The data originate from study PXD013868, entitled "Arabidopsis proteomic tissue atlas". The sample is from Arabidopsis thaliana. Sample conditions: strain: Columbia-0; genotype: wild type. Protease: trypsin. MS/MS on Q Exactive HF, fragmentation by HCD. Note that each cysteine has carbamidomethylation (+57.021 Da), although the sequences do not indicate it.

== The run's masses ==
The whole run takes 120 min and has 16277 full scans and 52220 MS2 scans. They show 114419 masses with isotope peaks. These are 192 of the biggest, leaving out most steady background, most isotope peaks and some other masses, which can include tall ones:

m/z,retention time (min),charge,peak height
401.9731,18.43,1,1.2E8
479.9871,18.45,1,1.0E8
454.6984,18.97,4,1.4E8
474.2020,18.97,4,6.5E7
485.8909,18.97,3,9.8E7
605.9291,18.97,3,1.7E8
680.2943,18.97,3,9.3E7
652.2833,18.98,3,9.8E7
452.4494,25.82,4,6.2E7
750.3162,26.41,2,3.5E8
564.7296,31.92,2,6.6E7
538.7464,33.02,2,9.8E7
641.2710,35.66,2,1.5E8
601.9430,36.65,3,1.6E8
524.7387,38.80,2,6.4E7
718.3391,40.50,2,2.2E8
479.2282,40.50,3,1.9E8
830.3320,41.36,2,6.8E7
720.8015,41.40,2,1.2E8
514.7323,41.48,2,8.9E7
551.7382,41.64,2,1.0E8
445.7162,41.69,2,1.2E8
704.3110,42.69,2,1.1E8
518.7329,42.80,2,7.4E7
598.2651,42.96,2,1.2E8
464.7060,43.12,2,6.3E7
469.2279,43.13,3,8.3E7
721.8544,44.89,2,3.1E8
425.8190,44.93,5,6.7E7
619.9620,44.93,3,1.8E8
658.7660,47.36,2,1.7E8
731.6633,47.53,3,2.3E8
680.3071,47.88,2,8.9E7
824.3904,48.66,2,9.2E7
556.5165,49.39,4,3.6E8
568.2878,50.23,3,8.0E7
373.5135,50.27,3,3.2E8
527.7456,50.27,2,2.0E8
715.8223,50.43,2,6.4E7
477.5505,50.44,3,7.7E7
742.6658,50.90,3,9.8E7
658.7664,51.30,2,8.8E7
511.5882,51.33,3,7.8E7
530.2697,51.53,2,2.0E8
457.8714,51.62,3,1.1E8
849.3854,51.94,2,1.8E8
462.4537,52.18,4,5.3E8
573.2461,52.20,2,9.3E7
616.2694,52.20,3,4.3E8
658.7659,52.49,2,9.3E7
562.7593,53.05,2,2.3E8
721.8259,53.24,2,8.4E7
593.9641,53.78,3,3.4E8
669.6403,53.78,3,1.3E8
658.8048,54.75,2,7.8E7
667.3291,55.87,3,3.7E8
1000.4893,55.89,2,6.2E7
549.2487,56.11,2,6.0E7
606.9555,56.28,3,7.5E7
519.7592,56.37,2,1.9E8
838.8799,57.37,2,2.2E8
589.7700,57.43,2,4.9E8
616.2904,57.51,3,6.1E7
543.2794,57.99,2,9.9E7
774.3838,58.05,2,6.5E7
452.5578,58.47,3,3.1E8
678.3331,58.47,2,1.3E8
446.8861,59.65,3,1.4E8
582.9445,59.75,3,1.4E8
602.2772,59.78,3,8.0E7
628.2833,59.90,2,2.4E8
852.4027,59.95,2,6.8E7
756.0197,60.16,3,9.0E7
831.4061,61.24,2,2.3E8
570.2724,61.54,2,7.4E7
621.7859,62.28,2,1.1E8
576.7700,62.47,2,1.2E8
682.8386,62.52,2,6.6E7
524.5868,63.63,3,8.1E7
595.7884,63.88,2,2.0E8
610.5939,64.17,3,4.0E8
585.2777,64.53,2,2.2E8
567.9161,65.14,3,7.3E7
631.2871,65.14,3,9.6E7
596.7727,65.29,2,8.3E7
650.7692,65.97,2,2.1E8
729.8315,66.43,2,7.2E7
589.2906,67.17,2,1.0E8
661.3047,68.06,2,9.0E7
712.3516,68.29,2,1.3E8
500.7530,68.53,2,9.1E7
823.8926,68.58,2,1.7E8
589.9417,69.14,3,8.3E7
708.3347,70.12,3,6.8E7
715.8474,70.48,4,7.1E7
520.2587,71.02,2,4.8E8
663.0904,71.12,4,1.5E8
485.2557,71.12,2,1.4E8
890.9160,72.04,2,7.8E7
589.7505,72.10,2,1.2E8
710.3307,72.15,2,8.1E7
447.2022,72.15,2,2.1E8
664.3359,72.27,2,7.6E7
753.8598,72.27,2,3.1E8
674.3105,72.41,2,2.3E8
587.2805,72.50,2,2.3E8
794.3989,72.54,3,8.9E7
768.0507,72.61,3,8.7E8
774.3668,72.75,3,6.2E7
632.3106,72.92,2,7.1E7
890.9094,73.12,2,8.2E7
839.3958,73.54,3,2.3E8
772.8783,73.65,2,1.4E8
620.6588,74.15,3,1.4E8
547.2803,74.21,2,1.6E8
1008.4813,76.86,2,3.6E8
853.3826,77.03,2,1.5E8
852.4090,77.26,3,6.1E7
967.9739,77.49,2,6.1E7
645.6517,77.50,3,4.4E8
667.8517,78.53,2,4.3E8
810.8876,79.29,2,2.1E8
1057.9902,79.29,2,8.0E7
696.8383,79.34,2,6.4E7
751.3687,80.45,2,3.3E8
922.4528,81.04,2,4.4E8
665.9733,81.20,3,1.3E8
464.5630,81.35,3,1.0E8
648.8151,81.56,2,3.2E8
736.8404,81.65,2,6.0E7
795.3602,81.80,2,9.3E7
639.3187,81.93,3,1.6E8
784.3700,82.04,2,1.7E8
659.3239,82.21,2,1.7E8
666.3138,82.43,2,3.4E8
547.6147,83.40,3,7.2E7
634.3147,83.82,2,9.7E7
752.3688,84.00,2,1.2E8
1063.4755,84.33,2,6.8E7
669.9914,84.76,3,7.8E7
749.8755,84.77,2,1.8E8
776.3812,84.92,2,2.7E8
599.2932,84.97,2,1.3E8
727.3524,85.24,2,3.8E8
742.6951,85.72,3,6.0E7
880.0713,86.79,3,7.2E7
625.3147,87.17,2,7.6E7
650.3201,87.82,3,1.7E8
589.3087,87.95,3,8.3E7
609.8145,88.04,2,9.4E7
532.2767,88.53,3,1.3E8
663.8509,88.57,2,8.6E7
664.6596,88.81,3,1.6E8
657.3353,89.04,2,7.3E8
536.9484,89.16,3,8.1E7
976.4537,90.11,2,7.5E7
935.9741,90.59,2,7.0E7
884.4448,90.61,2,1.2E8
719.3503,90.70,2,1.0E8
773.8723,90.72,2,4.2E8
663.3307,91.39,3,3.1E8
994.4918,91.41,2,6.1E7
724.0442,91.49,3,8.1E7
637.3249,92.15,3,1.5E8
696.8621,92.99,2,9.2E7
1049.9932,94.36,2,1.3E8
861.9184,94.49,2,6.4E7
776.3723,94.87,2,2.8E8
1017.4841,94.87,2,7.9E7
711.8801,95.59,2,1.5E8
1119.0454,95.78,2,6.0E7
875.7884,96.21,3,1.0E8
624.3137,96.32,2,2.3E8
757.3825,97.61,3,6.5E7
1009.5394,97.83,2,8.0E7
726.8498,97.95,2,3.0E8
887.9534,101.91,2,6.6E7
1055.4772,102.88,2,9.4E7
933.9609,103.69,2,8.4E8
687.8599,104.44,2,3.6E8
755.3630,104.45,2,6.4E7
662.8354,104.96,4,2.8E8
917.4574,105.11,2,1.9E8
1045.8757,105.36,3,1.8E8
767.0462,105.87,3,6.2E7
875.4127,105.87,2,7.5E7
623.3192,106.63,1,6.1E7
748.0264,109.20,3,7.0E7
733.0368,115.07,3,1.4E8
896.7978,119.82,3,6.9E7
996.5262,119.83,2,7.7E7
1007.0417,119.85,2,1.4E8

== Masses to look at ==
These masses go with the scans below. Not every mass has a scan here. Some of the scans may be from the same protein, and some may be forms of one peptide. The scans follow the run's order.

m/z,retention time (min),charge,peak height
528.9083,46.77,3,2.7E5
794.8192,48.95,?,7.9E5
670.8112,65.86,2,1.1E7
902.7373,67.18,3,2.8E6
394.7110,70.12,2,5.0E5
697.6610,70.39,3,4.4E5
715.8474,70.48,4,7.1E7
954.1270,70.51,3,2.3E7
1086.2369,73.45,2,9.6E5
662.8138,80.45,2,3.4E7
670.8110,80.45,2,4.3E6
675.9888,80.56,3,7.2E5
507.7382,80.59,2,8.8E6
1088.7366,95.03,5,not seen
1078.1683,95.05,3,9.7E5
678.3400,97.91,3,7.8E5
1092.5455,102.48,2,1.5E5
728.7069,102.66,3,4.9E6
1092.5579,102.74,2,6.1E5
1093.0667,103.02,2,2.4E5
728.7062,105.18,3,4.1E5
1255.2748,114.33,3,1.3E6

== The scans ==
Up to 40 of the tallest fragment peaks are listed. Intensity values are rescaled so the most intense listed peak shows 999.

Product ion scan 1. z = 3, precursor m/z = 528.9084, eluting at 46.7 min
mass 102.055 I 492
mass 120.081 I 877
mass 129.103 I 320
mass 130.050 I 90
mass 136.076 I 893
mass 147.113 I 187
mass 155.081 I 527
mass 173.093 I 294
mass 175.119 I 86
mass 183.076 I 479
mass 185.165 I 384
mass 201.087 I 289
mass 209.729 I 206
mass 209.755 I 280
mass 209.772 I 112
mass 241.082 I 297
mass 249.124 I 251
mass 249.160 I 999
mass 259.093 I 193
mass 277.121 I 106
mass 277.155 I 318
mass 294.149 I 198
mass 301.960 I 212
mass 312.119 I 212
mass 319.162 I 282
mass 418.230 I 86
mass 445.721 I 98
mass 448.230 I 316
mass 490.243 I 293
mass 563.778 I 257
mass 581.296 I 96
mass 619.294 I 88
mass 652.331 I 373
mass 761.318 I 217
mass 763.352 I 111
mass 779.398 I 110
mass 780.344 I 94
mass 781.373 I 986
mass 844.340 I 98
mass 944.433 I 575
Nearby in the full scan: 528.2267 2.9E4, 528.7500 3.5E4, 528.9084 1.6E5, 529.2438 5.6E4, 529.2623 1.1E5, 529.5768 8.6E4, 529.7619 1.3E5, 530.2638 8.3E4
Top candidate: EAEEFAEEDKIM(+15.99)K (prob. 0.99)
Source protein: Heat shock 70 kDa protein BIP3 (BIP3, Q8H1B3)
Fragment ions:
ion	m/z
y1	147.113
y2	294.149
y6	779.398
y8^2	490.243
y9^2	563.778
b2	201.087
y1-H2O	129.103
y2-NH3	277.121
y7-H2O^2	445.721
y10-H2O^2	619.294
b2-H2O	183.076
b3-H2O	312.119
a1	102.055
a2	173.093
imm F	120.081
Likely interfering peptide: IYEAYVGDK, 2+, precursor 529.26. Ions: b2 277.155, y3 319.162, y4 418.230, y5 581.296, y6 652.331, y7 781.373, y8 944.433

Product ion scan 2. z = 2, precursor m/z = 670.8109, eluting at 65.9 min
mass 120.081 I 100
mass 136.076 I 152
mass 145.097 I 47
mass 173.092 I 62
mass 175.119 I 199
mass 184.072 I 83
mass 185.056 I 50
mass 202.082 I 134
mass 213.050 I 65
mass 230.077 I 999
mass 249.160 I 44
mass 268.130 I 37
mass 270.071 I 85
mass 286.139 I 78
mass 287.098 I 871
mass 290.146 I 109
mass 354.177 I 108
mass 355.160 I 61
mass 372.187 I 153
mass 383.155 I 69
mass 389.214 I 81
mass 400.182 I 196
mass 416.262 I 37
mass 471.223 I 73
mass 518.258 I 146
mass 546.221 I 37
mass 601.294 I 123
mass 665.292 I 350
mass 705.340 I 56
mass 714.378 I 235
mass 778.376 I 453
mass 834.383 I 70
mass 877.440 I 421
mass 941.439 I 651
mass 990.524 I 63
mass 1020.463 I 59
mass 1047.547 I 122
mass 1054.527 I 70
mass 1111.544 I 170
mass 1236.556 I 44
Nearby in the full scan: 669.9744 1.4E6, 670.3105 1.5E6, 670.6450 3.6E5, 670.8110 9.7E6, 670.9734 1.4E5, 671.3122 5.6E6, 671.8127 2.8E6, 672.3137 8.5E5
Top candidate: NDGLYLM(+15.99)EVDR (prob. 0.99)
Source protein: Probable methyltransferase PMT17 (At4g10440, Q9SZX8)
Fragment ions:
ion	m/z
y1	175.119
y2	290.146
y3	389.214
y4	518.258
y5	665.292
y6	778.376
y7	941.439
y7^2	471.223
y8	1054.527
y9	1111.544
b2	230.077
b3	287.098
b4	400.182
y3-NH3	372.187
y5-CH4SO	601.294
y6-CH4SO	714.378
y7-CH4SO	877.440
y8-CH4SO	990.524
y9-CH4SO	1047.547
b2-NH3	213.050
b3-NH3	270.071
b4-NH3	383.155
b5-NH3	546.221
a2	202.082
int. DGL	286.139
imm Y	136.076

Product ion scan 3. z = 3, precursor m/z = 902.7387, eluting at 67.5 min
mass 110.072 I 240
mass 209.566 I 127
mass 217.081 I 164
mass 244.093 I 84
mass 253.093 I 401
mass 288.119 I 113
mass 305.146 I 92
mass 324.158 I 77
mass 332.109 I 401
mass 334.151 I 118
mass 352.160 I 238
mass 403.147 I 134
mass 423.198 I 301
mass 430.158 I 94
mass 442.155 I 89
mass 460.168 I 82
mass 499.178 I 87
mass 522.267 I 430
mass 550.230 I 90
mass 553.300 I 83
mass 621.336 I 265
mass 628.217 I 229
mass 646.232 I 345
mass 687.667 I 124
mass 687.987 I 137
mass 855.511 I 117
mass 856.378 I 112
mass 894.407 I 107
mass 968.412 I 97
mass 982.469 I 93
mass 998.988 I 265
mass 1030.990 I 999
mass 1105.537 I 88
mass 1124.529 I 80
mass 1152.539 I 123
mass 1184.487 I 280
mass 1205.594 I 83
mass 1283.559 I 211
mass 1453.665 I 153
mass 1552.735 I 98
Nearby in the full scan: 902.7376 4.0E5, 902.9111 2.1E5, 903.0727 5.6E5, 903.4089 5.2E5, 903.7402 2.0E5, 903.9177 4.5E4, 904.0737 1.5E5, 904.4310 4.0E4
Top candidate: TDDAGGEPPEFGAAADGDADRNM(+15.99)ILGK (prob. 0.90)
Source protein: Probable phosphoglucomutase, cytoplasmic 2 (At1g70730, Q9SGC1)
Fragment ions:
ion	m/z
y11	1205.594
y19^2	982.469
y20^2	1030.990
y23^2	1152.539
b2	217.081
b3	332.109
b4	403.147
b5	460.168
b7	646.232
y20-CH4SO^2	998.988
b5-H2O	442.155
b6-H2O	499.178
b7-H2O	628.217
int. DAG	244.093
int. EPP	324.158
Likely interfering peptide: HDVAVVSEAAFENCEK, 2+, precursor 902.91. Ions: b2 253.093, b3 352.160, b4 423.198, b5 522.267, y4 550.230, b6 621.336, y8 968.412, y10 1184.487, y11 1283.559, y13 1453.665, y14 1552.735

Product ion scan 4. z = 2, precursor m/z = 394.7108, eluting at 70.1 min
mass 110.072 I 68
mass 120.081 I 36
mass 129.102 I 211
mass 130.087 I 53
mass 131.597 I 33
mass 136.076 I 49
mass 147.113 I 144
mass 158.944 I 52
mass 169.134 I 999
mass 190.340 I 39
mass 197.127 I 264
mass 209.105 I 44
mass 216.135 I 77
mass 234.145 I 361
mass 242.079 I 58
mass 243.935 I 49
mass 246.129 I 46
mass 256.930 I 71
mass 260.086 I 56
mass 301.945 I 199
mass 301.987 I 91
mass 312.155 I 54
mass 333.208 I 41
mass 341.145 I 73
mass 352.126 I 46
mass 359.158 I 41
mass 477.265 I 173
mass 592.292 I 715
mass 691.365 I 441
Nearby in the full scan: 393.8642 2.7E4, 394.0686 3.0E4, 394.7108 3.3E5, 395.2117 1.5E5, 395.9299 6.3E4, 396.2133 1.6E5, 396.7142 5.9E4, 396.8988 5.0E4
Top candidate: PVDGSVSK (prob. 0.99)
Source protein: Probable phosphoglucomutase, cytoplasmic 2 (At1g70730, Q9SGC1)
Fragment ions:
ion	m/z
y1	147.113
y2	234.145
y3	333.208
y5	477.265
y6	592.292
y7	691.365
b2	197.127
b3	312.155
y1-H2O	129.102
y1-NH3	130.087
y2-H2O	216.135
a2	169.134
int. DGS-H2O	242.079
int. DGS	260.086
int. VDGS	359.158

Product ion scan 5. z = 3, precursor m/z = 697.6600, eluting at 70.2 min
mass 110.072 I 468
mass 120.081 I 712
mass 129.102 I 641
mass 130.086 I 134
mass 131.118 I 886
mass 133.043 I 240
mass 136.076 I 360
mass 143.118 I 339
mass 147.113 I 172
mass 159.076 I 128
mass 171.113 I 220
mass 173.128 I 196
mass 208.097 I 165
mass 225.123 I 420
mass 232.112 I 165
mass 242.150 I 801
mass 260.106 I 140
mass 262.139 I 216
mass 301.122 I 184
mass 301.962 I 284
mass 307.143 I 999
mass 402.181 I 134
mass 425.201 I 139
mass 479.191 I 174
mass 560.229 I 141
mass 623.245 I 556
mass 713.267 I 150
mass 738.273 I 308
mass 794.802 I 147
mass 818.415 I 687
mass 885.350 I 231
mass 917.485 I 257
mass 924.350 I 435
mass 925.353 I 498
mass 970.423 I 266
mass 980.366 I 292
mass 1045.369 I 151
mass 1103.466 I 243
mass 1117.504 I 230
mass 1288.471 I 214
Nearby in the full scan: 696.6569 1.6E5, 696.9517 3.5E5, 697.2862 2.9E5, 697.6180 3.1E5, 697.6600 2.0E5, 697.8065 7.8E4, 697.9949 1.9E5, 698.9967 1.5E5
Top candidate: GIHPEVANVASADEFEYKD (prob. 0.85)
Source protein: Probable phosphoglucomutase, cytoplasmic 2 (At1g70730, Q9SGC1)
Fragment ions:
ion	m/z
y2	262.139
y3	425.201
b2	171.113
b8	818.415
b9	917.485
a2	143.118
imm H	110.072
imm F	120.081
imm Y	136.076

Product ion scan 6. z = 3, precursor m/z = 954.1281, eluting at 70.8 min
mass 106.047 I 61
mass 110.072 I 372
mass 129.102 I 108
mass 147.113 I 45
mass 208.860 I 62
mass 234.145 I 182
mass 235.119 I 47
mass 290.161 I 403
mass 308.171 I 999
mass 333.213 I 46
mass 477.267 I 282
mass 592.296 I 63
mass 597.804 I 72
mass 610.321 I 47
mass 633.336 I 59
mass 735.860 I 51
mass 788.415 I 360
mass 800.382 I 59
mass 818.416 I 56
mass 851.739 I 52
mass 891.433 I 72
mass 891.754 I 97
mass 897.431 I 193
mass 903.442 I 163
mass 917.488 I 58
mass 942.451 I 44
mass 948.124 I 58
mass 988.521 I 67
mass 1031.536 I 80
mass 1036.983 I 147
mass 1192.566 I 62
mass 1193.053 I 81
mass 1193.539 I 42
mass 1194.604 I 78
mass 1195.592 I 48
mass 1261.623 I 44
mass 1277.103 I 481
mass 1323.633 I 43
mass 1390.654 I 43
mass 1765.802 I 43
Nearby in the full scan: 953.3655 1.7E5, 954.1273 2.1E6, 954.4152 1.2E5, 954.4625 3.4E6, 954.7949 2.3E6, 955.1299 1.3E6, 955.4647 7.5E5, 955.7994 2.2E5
Relative to scan 5, the neutral mass is about 769.40 Da heavier. Shared peaks include scan 5's b8 and b9. Shifted by that mass: that scan's y2 to 1031.536 (y10 here), y3 to 1194.604 (y11 here).
Top candidate: GIHPEVANVASADEFEYKDPVDGSVSK (prob. 0.99)
Source protein: Probable phosphoglucomutase, cytoplasmic 2 (At1g70730, Q9SGC1)
Fragment ions:
ion	m/z
y1	147.113
y2	234.145
y3	333.213
y5	477.267
y6	592.296
y8	788.415
y9	903.442
y10	1031.536
y11	1194.604
y11^2	597.804
y12	1323.633
y13^2	735.860
y14^2	800.382
y24^2	1277.103
y24^3	851.739
b3	308.171
b6	633.336
b8	818.416
b9	917.488
b10	988.521
b13	1261.623
b14	1390.654
b19^2	1036.983
b22^2	1192.566
y1-H2O	129.102
b3-H2O	290.161
prec-H2O^3	948.124
int. HP	235.119
int. PEVANV	610.321
imm H	110.072

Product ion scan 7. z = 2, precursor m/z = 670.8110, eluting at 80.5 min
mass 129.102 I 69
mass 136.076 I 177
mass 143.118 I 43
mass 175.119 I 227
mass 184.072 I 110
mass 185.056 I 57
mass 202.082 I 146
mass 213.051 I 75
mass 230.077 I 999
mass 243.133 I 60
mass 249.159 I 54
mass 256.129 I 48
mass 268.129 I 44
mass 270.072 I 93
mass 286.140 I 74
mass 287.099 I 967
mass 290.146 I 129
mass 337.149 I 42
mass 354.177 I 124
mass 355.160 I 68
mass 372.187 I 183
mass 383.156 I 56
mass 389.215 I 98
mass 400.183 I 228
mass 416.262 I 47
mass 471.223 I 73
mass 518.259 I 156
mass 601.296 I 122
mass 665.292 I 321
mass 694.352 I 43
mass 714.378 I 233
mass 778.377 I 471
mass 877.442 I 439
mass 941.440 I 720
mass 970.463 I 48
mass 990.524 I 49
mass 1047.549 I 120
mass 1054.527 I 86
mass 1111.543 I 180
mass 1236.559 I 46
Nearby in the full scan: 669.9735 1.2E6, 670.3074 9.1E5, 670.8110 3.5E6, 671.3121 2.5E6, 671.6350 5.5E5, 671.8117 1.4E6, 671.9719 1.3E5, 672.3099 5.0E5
Same precursor as scan 2, but 15 min later. Shared peaks include scan 2's y3, y4, y5, y6, y7, y7^2, y8 and y9.
Top candidate: NDGLYLM(+15.99)EVDR (prob. 0.99)
Source protein: Probable methyltransferase PMT17 (At4g10440, Q9SZX8)
Fragment ions:
ion	m/z
y1	175.119
y2	290.146
y3	389.215
y4	518.259
y5	665.292
y6	778.377
y7	941.440
y7^2	471.223
y8	1054.527
y9	1111.543
b2	230.077
b3	287.099
b4	400.183
y3-NH3	372.187
y5-CH4SO	601.296
y6-CH4SO	714.378
y7-CH4SO	877.442
y8-CH4SO	990.524
y9-CH4SO	1047.549
b2-NH3	213.051
b3-NH3	270.072
b4-NH3	383.156
a2	202.082
int. DGL	286.140
imm Y	136.076

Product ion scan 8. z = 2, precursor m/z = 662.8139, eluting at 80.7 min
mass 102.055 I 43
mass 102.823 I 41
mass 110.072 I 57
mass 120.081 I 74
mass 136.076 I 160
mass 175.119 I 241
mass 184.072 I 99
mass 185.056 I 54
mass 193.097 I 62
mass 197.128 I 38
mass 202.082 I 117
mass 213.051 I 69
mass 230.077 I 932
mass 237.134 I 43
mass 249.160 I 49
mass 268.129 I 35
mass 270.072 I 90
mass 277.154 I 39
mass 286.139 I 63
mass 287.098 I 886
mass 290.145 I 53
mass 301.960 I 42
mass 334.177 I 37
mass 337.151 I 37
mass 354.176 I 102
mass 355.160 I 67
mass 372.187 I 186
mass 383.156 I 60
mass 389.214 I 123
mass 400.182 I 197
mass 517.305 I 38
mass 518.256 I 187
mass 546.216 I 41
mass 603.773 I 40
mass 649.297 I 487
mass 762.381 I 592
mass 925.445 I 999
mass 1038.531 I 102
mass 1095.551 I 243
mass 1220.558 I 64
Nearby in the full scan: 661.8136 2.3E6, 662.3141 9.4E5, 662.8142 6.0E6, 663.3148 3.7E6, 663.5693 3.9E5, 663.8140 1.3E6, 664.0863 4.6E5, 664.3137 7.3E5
Compared with scan 2, the neutral mass is about 15.99 Da lighter. Shared peaks include that scan's b2, b3, b4, y1, y2, y3 and y4. Moved by the same mass: that scan's y5 to 649.297, y6 to 762.381, y7 to 925.445, y8 to 1038.531, y9 to 1095.551.
Top candidate: NDGLYLMEVDR (prob. 0.99)
Source protein: Probable methyltransferase PMT17 (At4g10440, Q9SZX8)
Fragment ions:
ion	m/z
y1	175.119
y2	290.145
y3	389.214
y4	518.256
y5	649.297
y6	762.381
y7	925.445
y8	1038.531
y9	1095.551
b2	230.077
b3	287.098
b4	400.182
y3-NH3	372.187
b2-NH3	213.051
b3-NH3	270.072
b4-NH3	383.156
b5-NH3	546.216
a2	202.082
int. LY-CO	249.160
int. LY	277.154
int. DGL	286.139
int. GLY	334.177
imm E	102.055
imm Y	136.076

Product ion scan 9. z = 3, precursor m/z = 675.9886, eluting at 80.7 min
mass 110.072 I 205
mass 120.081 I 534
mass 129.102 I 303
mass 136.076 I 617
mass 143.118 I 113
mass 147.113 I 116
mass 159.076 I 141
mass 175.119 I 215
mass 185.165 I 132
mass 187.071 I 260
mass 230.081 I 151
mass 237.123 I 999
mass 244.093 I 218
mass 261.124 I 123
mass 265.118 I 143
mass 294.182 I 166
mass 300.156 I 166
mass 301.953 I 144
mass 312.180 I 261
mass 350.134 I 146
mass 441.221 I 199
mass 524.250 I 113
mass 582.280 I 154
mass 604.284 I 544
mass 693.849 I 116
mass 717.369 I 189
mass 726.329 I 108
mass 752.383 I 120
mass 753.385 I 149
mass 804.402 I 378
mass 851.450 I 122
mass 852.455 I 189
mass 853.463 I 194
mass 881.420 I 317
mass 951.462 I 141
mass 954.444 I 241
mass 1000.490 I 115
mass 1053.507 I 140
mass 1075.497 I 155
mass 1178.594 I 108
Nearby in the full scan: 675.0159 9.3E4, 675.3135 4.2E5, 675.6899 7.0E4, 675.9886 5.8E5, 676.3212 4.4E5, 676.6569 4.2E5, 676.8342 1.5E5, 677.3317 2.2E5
Top candidate: TYDM(+15.99)IHAGGLFSLYEHR (prob. 0.99)
Source protein: Probable methyltransferase PMT17 (At4g10440, Q9SZX8)
Fragment ions:
ion	m/z
y1	175.119
y2	312.180
y3	441.221
y4	604.284
y5	717.369
y6	804.402
y7	951.462
y10	1178.594
y12^2	693.849
y15^2	881.420
b2	265.118
b10	1075.497
y16-NH3^2	954.444
a2	237.123
imm H	110.072
imm F	120.081
imm Y	136.076

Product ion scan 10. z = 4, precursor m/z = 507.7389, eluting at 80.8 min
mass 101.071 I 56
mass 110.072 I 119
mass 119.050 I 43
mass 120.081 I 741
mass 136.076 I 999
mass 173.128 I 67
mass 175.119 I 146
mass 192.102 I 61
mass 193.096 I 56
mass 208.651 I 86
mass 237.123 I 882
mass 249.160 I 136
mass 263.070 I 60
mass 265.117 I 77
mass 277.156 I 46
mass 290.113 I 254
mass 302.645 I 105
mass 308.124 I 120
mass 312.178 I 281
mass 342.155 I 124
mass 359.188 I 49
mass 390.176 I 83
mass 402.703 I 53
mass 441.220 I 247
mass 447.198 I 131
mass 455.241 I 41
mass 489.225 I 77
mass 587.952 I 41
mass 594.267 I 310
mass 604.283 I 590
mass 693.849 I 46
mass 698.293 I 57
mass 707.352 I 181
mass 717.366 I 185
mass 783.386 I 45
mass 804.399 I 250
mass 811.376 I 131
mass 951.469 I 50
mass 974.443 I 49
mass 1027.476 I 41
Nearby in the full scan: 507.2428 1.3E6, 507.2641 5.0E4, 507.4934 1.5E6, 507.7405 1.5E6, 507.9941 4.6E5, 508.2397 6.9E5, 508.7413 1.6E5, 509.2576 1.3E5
Top candidate: TYDM(+15.99)IHAGGLFSLYEHR isolated at M+2 (prob. 0.90)
Source protein: Probable methyltransferase PMT17 (At4g10440, Q9SZX8)
Fragment ions:
ion	m/z
y1	175.119
y2	312.178
y3	441.220
y4	604.283
y4^2	302.645
y5	717.366
y5^2	359.188
y6	804.399
y6^2	402.703
y7	951.469
y12^2	693.849
y15^3	587.952
b2	265.117
a2	237.123
int. LY-CO	249.160
int. DM(+15.99)	263.070
int. LY	277.156
imm H	110.072
imm F	120.081
imm Y	136.076

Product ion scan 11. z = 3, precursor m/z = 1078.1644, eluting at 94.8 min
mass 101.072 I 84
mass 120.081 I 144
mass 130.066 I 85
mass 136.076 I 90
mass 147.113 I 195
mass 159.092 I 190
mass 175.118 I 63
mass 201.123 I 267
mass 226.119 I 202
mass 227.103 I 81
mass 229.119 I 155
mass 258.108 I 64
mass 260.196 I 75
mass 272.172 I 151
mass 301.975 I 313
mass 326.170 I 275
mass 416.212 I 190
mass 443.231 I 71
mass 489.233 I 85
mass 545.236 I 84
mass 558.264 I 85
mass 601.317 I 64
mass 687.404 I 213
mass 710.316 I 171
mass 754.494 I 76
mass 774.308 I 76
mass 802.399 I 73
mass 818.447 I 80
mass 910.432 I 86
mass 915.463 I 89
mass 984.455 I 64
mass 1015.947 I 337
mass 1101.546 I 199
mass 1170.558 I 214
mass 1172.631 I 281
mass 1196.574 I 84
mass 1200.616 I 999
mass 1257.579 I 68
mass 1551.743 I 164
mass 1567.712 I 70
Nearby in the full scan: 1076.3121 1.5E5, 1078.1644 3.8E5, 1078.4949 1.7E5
Top candidate: YLRPQEAGWVPQGFDNDSPYSIM(+15.99)FGPDK isolated at M+2 (prob. 0.70); alternatively YLRPQEAGWVPQGFDN(+0.98)DSPYSIM(+15.99)FGPDK isolated at M+1 (prob. 0.15)
Source protein: Calnexin homolog 2 (At5g07340, Q38798)
Fragment ions, taking the likeliest candidate:
ion	m/z
y1	147.113
y4	416.212
y6	710.316
y8	910.432
y10	1170.558
y11	1257.579
y18^2	1015.947
b8	915.463
b9	1101.546
b10	1200.616
int. SI	201.123
int. PQ	226.119
int. QE	258.108
int. PQGFD	545.236
imm Q	101.072
imm F	120.081
imm Y	136.076
imm W	159.092

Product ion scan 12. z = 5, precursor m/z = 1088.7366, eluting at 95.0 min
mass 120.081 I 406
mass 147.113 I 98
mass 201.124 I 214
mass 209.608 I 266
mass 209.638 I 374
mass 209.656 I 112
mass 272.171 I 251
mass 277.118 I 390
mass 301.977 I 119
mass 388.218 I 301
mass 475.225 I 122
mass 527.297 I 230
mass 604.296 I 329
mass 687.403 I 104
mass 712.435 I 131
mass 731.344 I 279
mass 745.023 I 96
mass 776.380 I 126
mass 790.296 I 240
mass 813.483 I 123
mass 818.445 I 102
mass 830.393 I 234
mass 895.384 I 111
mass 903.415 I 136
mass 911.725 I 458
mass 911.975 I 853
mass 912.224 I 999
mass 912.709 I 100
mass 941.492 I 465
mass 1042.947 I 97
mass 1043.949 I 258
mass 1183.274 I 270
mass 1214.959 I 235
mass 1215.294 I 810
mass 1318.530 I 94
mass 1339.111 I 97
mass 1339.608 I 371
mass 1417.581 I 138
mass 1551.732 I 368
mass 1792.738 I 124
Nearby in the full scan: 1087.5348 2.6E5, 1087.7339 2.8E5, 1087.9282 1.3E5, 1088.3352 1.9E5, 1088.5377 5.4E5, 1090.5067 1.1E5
Top candidate: no peptide assigned

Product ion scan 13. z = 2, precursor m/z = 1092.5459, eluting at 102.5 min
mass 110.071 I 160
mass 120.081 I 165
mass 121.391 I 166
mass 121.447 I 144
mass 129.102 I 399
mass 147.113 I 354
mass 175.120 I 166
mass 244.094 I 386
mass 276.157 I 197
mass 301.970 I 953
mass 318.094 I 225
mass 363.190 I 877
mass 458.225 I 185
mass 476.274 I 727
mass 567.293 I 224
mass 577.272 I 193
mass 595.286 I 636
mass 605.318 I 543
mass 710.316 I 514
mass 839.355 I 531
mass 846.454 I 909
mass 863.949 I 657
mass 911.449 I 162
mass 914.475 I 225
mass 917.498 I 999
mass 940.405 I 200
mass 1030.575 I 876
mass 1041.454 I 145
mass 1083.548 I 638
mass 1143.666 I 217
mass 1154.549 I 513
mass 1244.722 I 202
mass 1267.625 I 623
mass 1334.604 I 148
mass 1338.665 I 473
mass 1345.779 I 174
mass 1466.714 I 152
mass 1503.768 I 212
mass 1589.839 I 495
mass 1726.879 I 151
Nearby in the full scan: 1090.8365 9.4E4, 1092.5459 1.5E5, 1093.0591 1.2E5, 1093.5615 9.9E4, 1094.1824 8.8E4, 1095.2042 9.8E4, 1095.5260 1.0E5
Top candidate: GGELTHDETTIIAGALELSEK (prob. 0.90)
Source protein: DUF21 domain-containing protein At4g33700 (CBSDUF6, Q8VZI2) (or a close relative)
Fragment ions:
ion	m/z
y1	147.113
y2	276.157
y3	363.190
y4	476.274
y5	605.318
y8	846.454
y9	917.498
y10	1030.575
y11	1143.666
y12	1244.722
y13	1345.779
y15	1589.839
y16	1726.879
y16^2	863.949
y17^2	914.475
b3	244.094
b5	458.225
b6	595.286
b7	710.316
b8	839.355
b9	940.405
b10	1041.454
b11	1154.549
b12	1267.625
b13	1338.665
b15	1466.714
y1-H2O	129.102
b6-H2O	577.272
a6	567.293
prec-H2O^2	1083.548
imm H	110.071

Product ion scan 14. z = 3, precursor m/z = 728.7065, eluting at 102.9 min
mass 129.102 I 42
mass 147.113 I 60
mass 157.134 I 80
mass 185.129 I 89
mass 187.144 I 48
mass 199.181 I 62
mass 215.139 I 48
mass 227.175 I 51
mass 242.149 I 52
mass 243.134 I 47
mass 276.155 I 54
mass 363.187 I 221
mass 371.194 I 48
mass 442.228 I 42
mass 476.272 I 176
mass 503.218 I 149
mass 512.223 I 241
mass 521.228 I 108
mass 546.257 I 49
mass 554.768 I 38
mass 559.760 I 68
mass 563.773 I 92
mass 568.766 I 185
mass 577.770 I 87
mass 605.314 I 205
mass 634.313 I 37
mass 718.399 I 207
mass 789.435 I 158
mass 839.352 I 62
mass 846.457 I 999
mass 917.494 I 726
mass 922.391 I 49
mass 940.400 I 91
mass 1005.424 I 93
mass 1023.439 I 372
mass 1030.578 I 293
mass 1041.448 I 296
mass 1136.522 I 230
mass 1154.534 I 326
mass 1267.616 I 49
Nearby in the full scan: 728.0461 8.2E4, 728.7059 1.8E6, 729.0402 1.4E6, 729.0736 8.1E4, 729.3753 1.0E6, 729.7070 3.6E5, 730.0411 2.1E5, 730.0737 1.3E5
The same neutral mass as scan 13, at another charge and at about the same time. The peaks in common include scan 13's y1, y2, y3, y4, y5, y8, y9 and y10.
Top candidate: GGELTHDETTIIAGALELSEK (prob. 0.99)
Source protein: DUF21 domain-containing protein At4g33700 (CBSDUF6, Q8VZI2) (or a close relative)
Fragment ions:
ion	m/z
y1	147.113
y2	276.155
y3	363.187
y4	476.272
y5	605.314
y6	718.399
y7	789.435
y8	846.457
y9	917.494
y10	1030.578
b8	839.352
b9	940.400
b10	1041.448
b10^2	521.228
b11	1154.534
b11^2	577.770
b12	1267.616
b12^2	634.313
y1-H2O	129.102
b9-H2O	922.391
b10-H2O	1023.439
b10-H2O^2	512.223
b11-H2O	1136.522
b11-H2O^2	568.766
int. IA-CO	157.134
int. IA	185.129
int. LT-CO	187.144
int. II-CO	199.181
int. LT	215.139
int. II	227.175
int. IAG	242.149
int. EL	243.134
int. GALE	371.194

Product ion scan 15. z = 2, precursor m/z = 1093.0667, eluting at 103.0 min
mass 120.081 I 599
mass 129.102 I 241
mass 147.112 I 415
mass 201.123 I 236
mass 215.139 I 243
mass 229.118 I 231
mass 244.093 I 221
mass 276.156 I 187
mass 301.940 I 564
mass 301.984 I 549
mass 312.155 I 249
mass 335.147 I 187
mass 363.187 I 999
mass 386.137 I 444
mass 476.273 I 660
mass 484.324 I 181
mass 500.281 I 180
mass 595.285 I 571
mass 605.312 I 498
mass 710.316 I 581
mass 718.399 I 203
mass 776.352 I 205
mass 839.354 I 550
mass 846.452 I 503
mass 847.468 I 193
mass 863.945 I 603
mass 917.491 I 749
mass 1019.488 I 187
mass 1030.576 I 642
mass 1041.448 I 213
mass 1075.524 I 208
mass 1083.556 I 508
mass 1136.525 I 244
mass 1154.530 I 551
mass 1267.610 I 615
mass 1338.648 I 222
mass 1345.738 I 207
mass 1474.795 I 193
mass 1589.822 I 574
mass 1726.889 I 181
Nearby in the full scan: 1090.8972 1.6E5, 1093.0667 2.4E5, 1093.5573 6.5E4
Top candidate: GGELTHDETTIIAGALELSEK isolated at M+1 (prob. 0.90)
Source protein: DUF21 domain-containing protein At4g33700 (CBSDUF6, Q8VZI2) (or a close relative)
Fragment ions:
ion	m/z
y1	147.112
y2	276.156
y3	363.187
y4	476.273
y5	605.312
y6	718.399
y8	846.452
y9	917.491
y10	1030.576
y13	1345.738
y14	1474.795
y15	1589.822
y16	1726.889
y16^2	863.945
b3	244.093
b6	595.285
b7	710.316
b8	839.354
b10	1041.448
b11	1154.530
b12	1267.610
b13	1338.648
b20^2	1019.488
y1-H2O	129.102
b11-H2O	1136.525
prec-H2O^2	1083.556
int. LS	201.123
int. LT	215.139

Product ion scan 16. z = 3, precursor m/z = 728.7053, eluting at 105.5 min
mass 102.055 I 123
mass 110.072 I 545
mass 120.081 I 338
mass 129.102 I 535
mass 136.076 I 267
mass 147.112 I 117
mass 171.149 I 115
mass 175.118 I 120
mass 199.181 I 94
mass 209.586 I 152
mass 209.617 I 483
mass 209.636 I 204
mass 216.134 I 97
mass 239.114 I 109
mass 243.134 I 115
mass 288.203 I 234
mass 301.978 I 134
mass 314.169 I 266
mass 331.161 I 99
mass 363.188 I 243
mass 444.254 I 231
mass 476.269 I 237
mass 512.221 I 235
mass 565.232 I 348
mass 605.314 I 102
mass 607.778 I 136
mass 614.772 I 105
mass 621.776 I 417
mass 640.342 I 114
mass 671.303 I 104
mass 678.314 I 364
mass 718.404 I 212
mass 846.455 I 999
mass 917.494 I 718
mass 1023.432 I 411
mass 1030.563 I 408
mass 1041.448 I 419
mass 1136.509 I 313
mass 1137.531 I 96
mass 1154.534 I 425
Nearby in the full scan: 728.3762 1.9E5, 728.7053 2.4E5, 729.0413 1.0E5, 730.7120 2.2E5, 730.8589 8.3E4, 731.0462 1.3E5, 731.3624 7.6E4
The same precursor as scan 14, but 3 min later. The peaks in common include that scan's b11, y1, y3, y4, y5, y6, y8 and y9.
Top candidate: GGELTHDETTIIAGALELSEK (prob. 0.90)
Source protein: DUF21 domain-containing protein At4g33700 (CBSDUF6, Q8VZI2) (or a close relative)
Fragment ions:
ion	m/z
y1	147.112
y3	363.188
y4	476.269
y5	605.314
y6	718.404
y8	846.455
y9	917.494
b10	1041.448
b11	1154.534
y1-H2O	129.102
b10-H2O	1023.432
b10-H2O^2	512.221
int. TH	239.114
int. EL	243.134
int. ALE	314.169
imm E	102.055
imm H	110.072

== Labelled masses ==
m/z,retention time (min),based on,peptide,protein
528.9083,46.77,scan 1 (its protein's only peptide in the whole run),EAEEFAEEDKIM(+15.99)K,BIP3 (rests on one peptide)
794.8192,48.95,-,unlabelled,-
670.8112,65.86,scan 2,NDGLYLM(+15.99)EVDR,At4g10440
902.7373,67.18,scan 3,TDDAGGEPPEFGAAADGDADRNM(+15.99)ILGK,At1g70730
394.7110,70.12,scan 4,PVDGSVSK,At1g70730
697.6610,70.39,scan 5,GIHPEVANVASADEFEYKD,At1g70730
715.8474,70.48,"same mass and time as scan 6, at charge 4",GIHPEVANVASADEFEYKDPVDGSVSK,At1g70730
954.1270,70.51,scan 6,GIHPEVANVASADEFEYKDPVDGSVSK,At1g70730
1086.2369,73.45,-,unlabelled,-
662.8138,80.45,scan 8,NDGLYLMEVDR,At4g10440
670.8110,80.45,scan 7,NDGLYLM(+15.99)EVDR,At4g10440
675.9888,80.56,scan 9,TYDM(+15.99)IHAGGLFSLYEHR,At4g10440
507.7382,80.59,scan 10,TYDM(+15.99)IHAGGLFSLYEHR isolated at M+2,At4g10440
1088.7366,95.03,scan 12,unlabelled,-
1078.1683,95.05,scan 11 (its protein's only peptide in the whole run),YLRPQEAGWVPQGFDNDSPYSIM(+15.99)FGPDK isolated at M+2 (uncertain),At5g07340 (rests on one peptide)
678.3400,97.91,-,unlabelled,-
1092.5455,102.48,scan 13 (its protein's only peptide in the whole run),GGELTHDETTIIAGALELSEK,CBSDUF6 (or a close relative) (rests on one peptide)
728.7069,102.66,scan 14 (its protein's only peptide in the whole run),GGELTHDETTIIAGALELSEK,CBSDUF6 (or a close relative) (rests on one peptide)
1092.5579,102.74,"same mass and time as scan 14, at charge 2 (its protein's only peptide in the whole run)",GGELTHDETTIIAGALELSEK,CBSDUF6 (or a close relative) (rests on one peptide)
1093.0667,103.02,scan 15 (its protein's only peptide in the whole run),GGELTHDETTIIAGALELSEK isolated at M+1,CBSDUF6 (or a close relative) (rests on one peptide)
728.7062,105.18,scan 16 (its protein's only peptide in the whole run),GGELTHDETTIIAGALELSEK,CBSDUF6 (or a close relative) (rests on one peptide)
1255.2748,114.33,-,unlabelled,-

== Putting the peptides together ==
- Scans 2, 7, 8, 9 and 10: 2 peptides of Probable methyltransferase PMT17 (At4g10440, Q9SZX8). These scans cover residues 294-304 and 534-550 of its 633 residues.
- Scans 3, 4, 5 and 6: 4 peptides of Probable phosphoglucomutase, cytoplasmic 2 (At1g70730, Q9SGC1). These scans cover residues 286-312 and 483-509 of its 585 residues.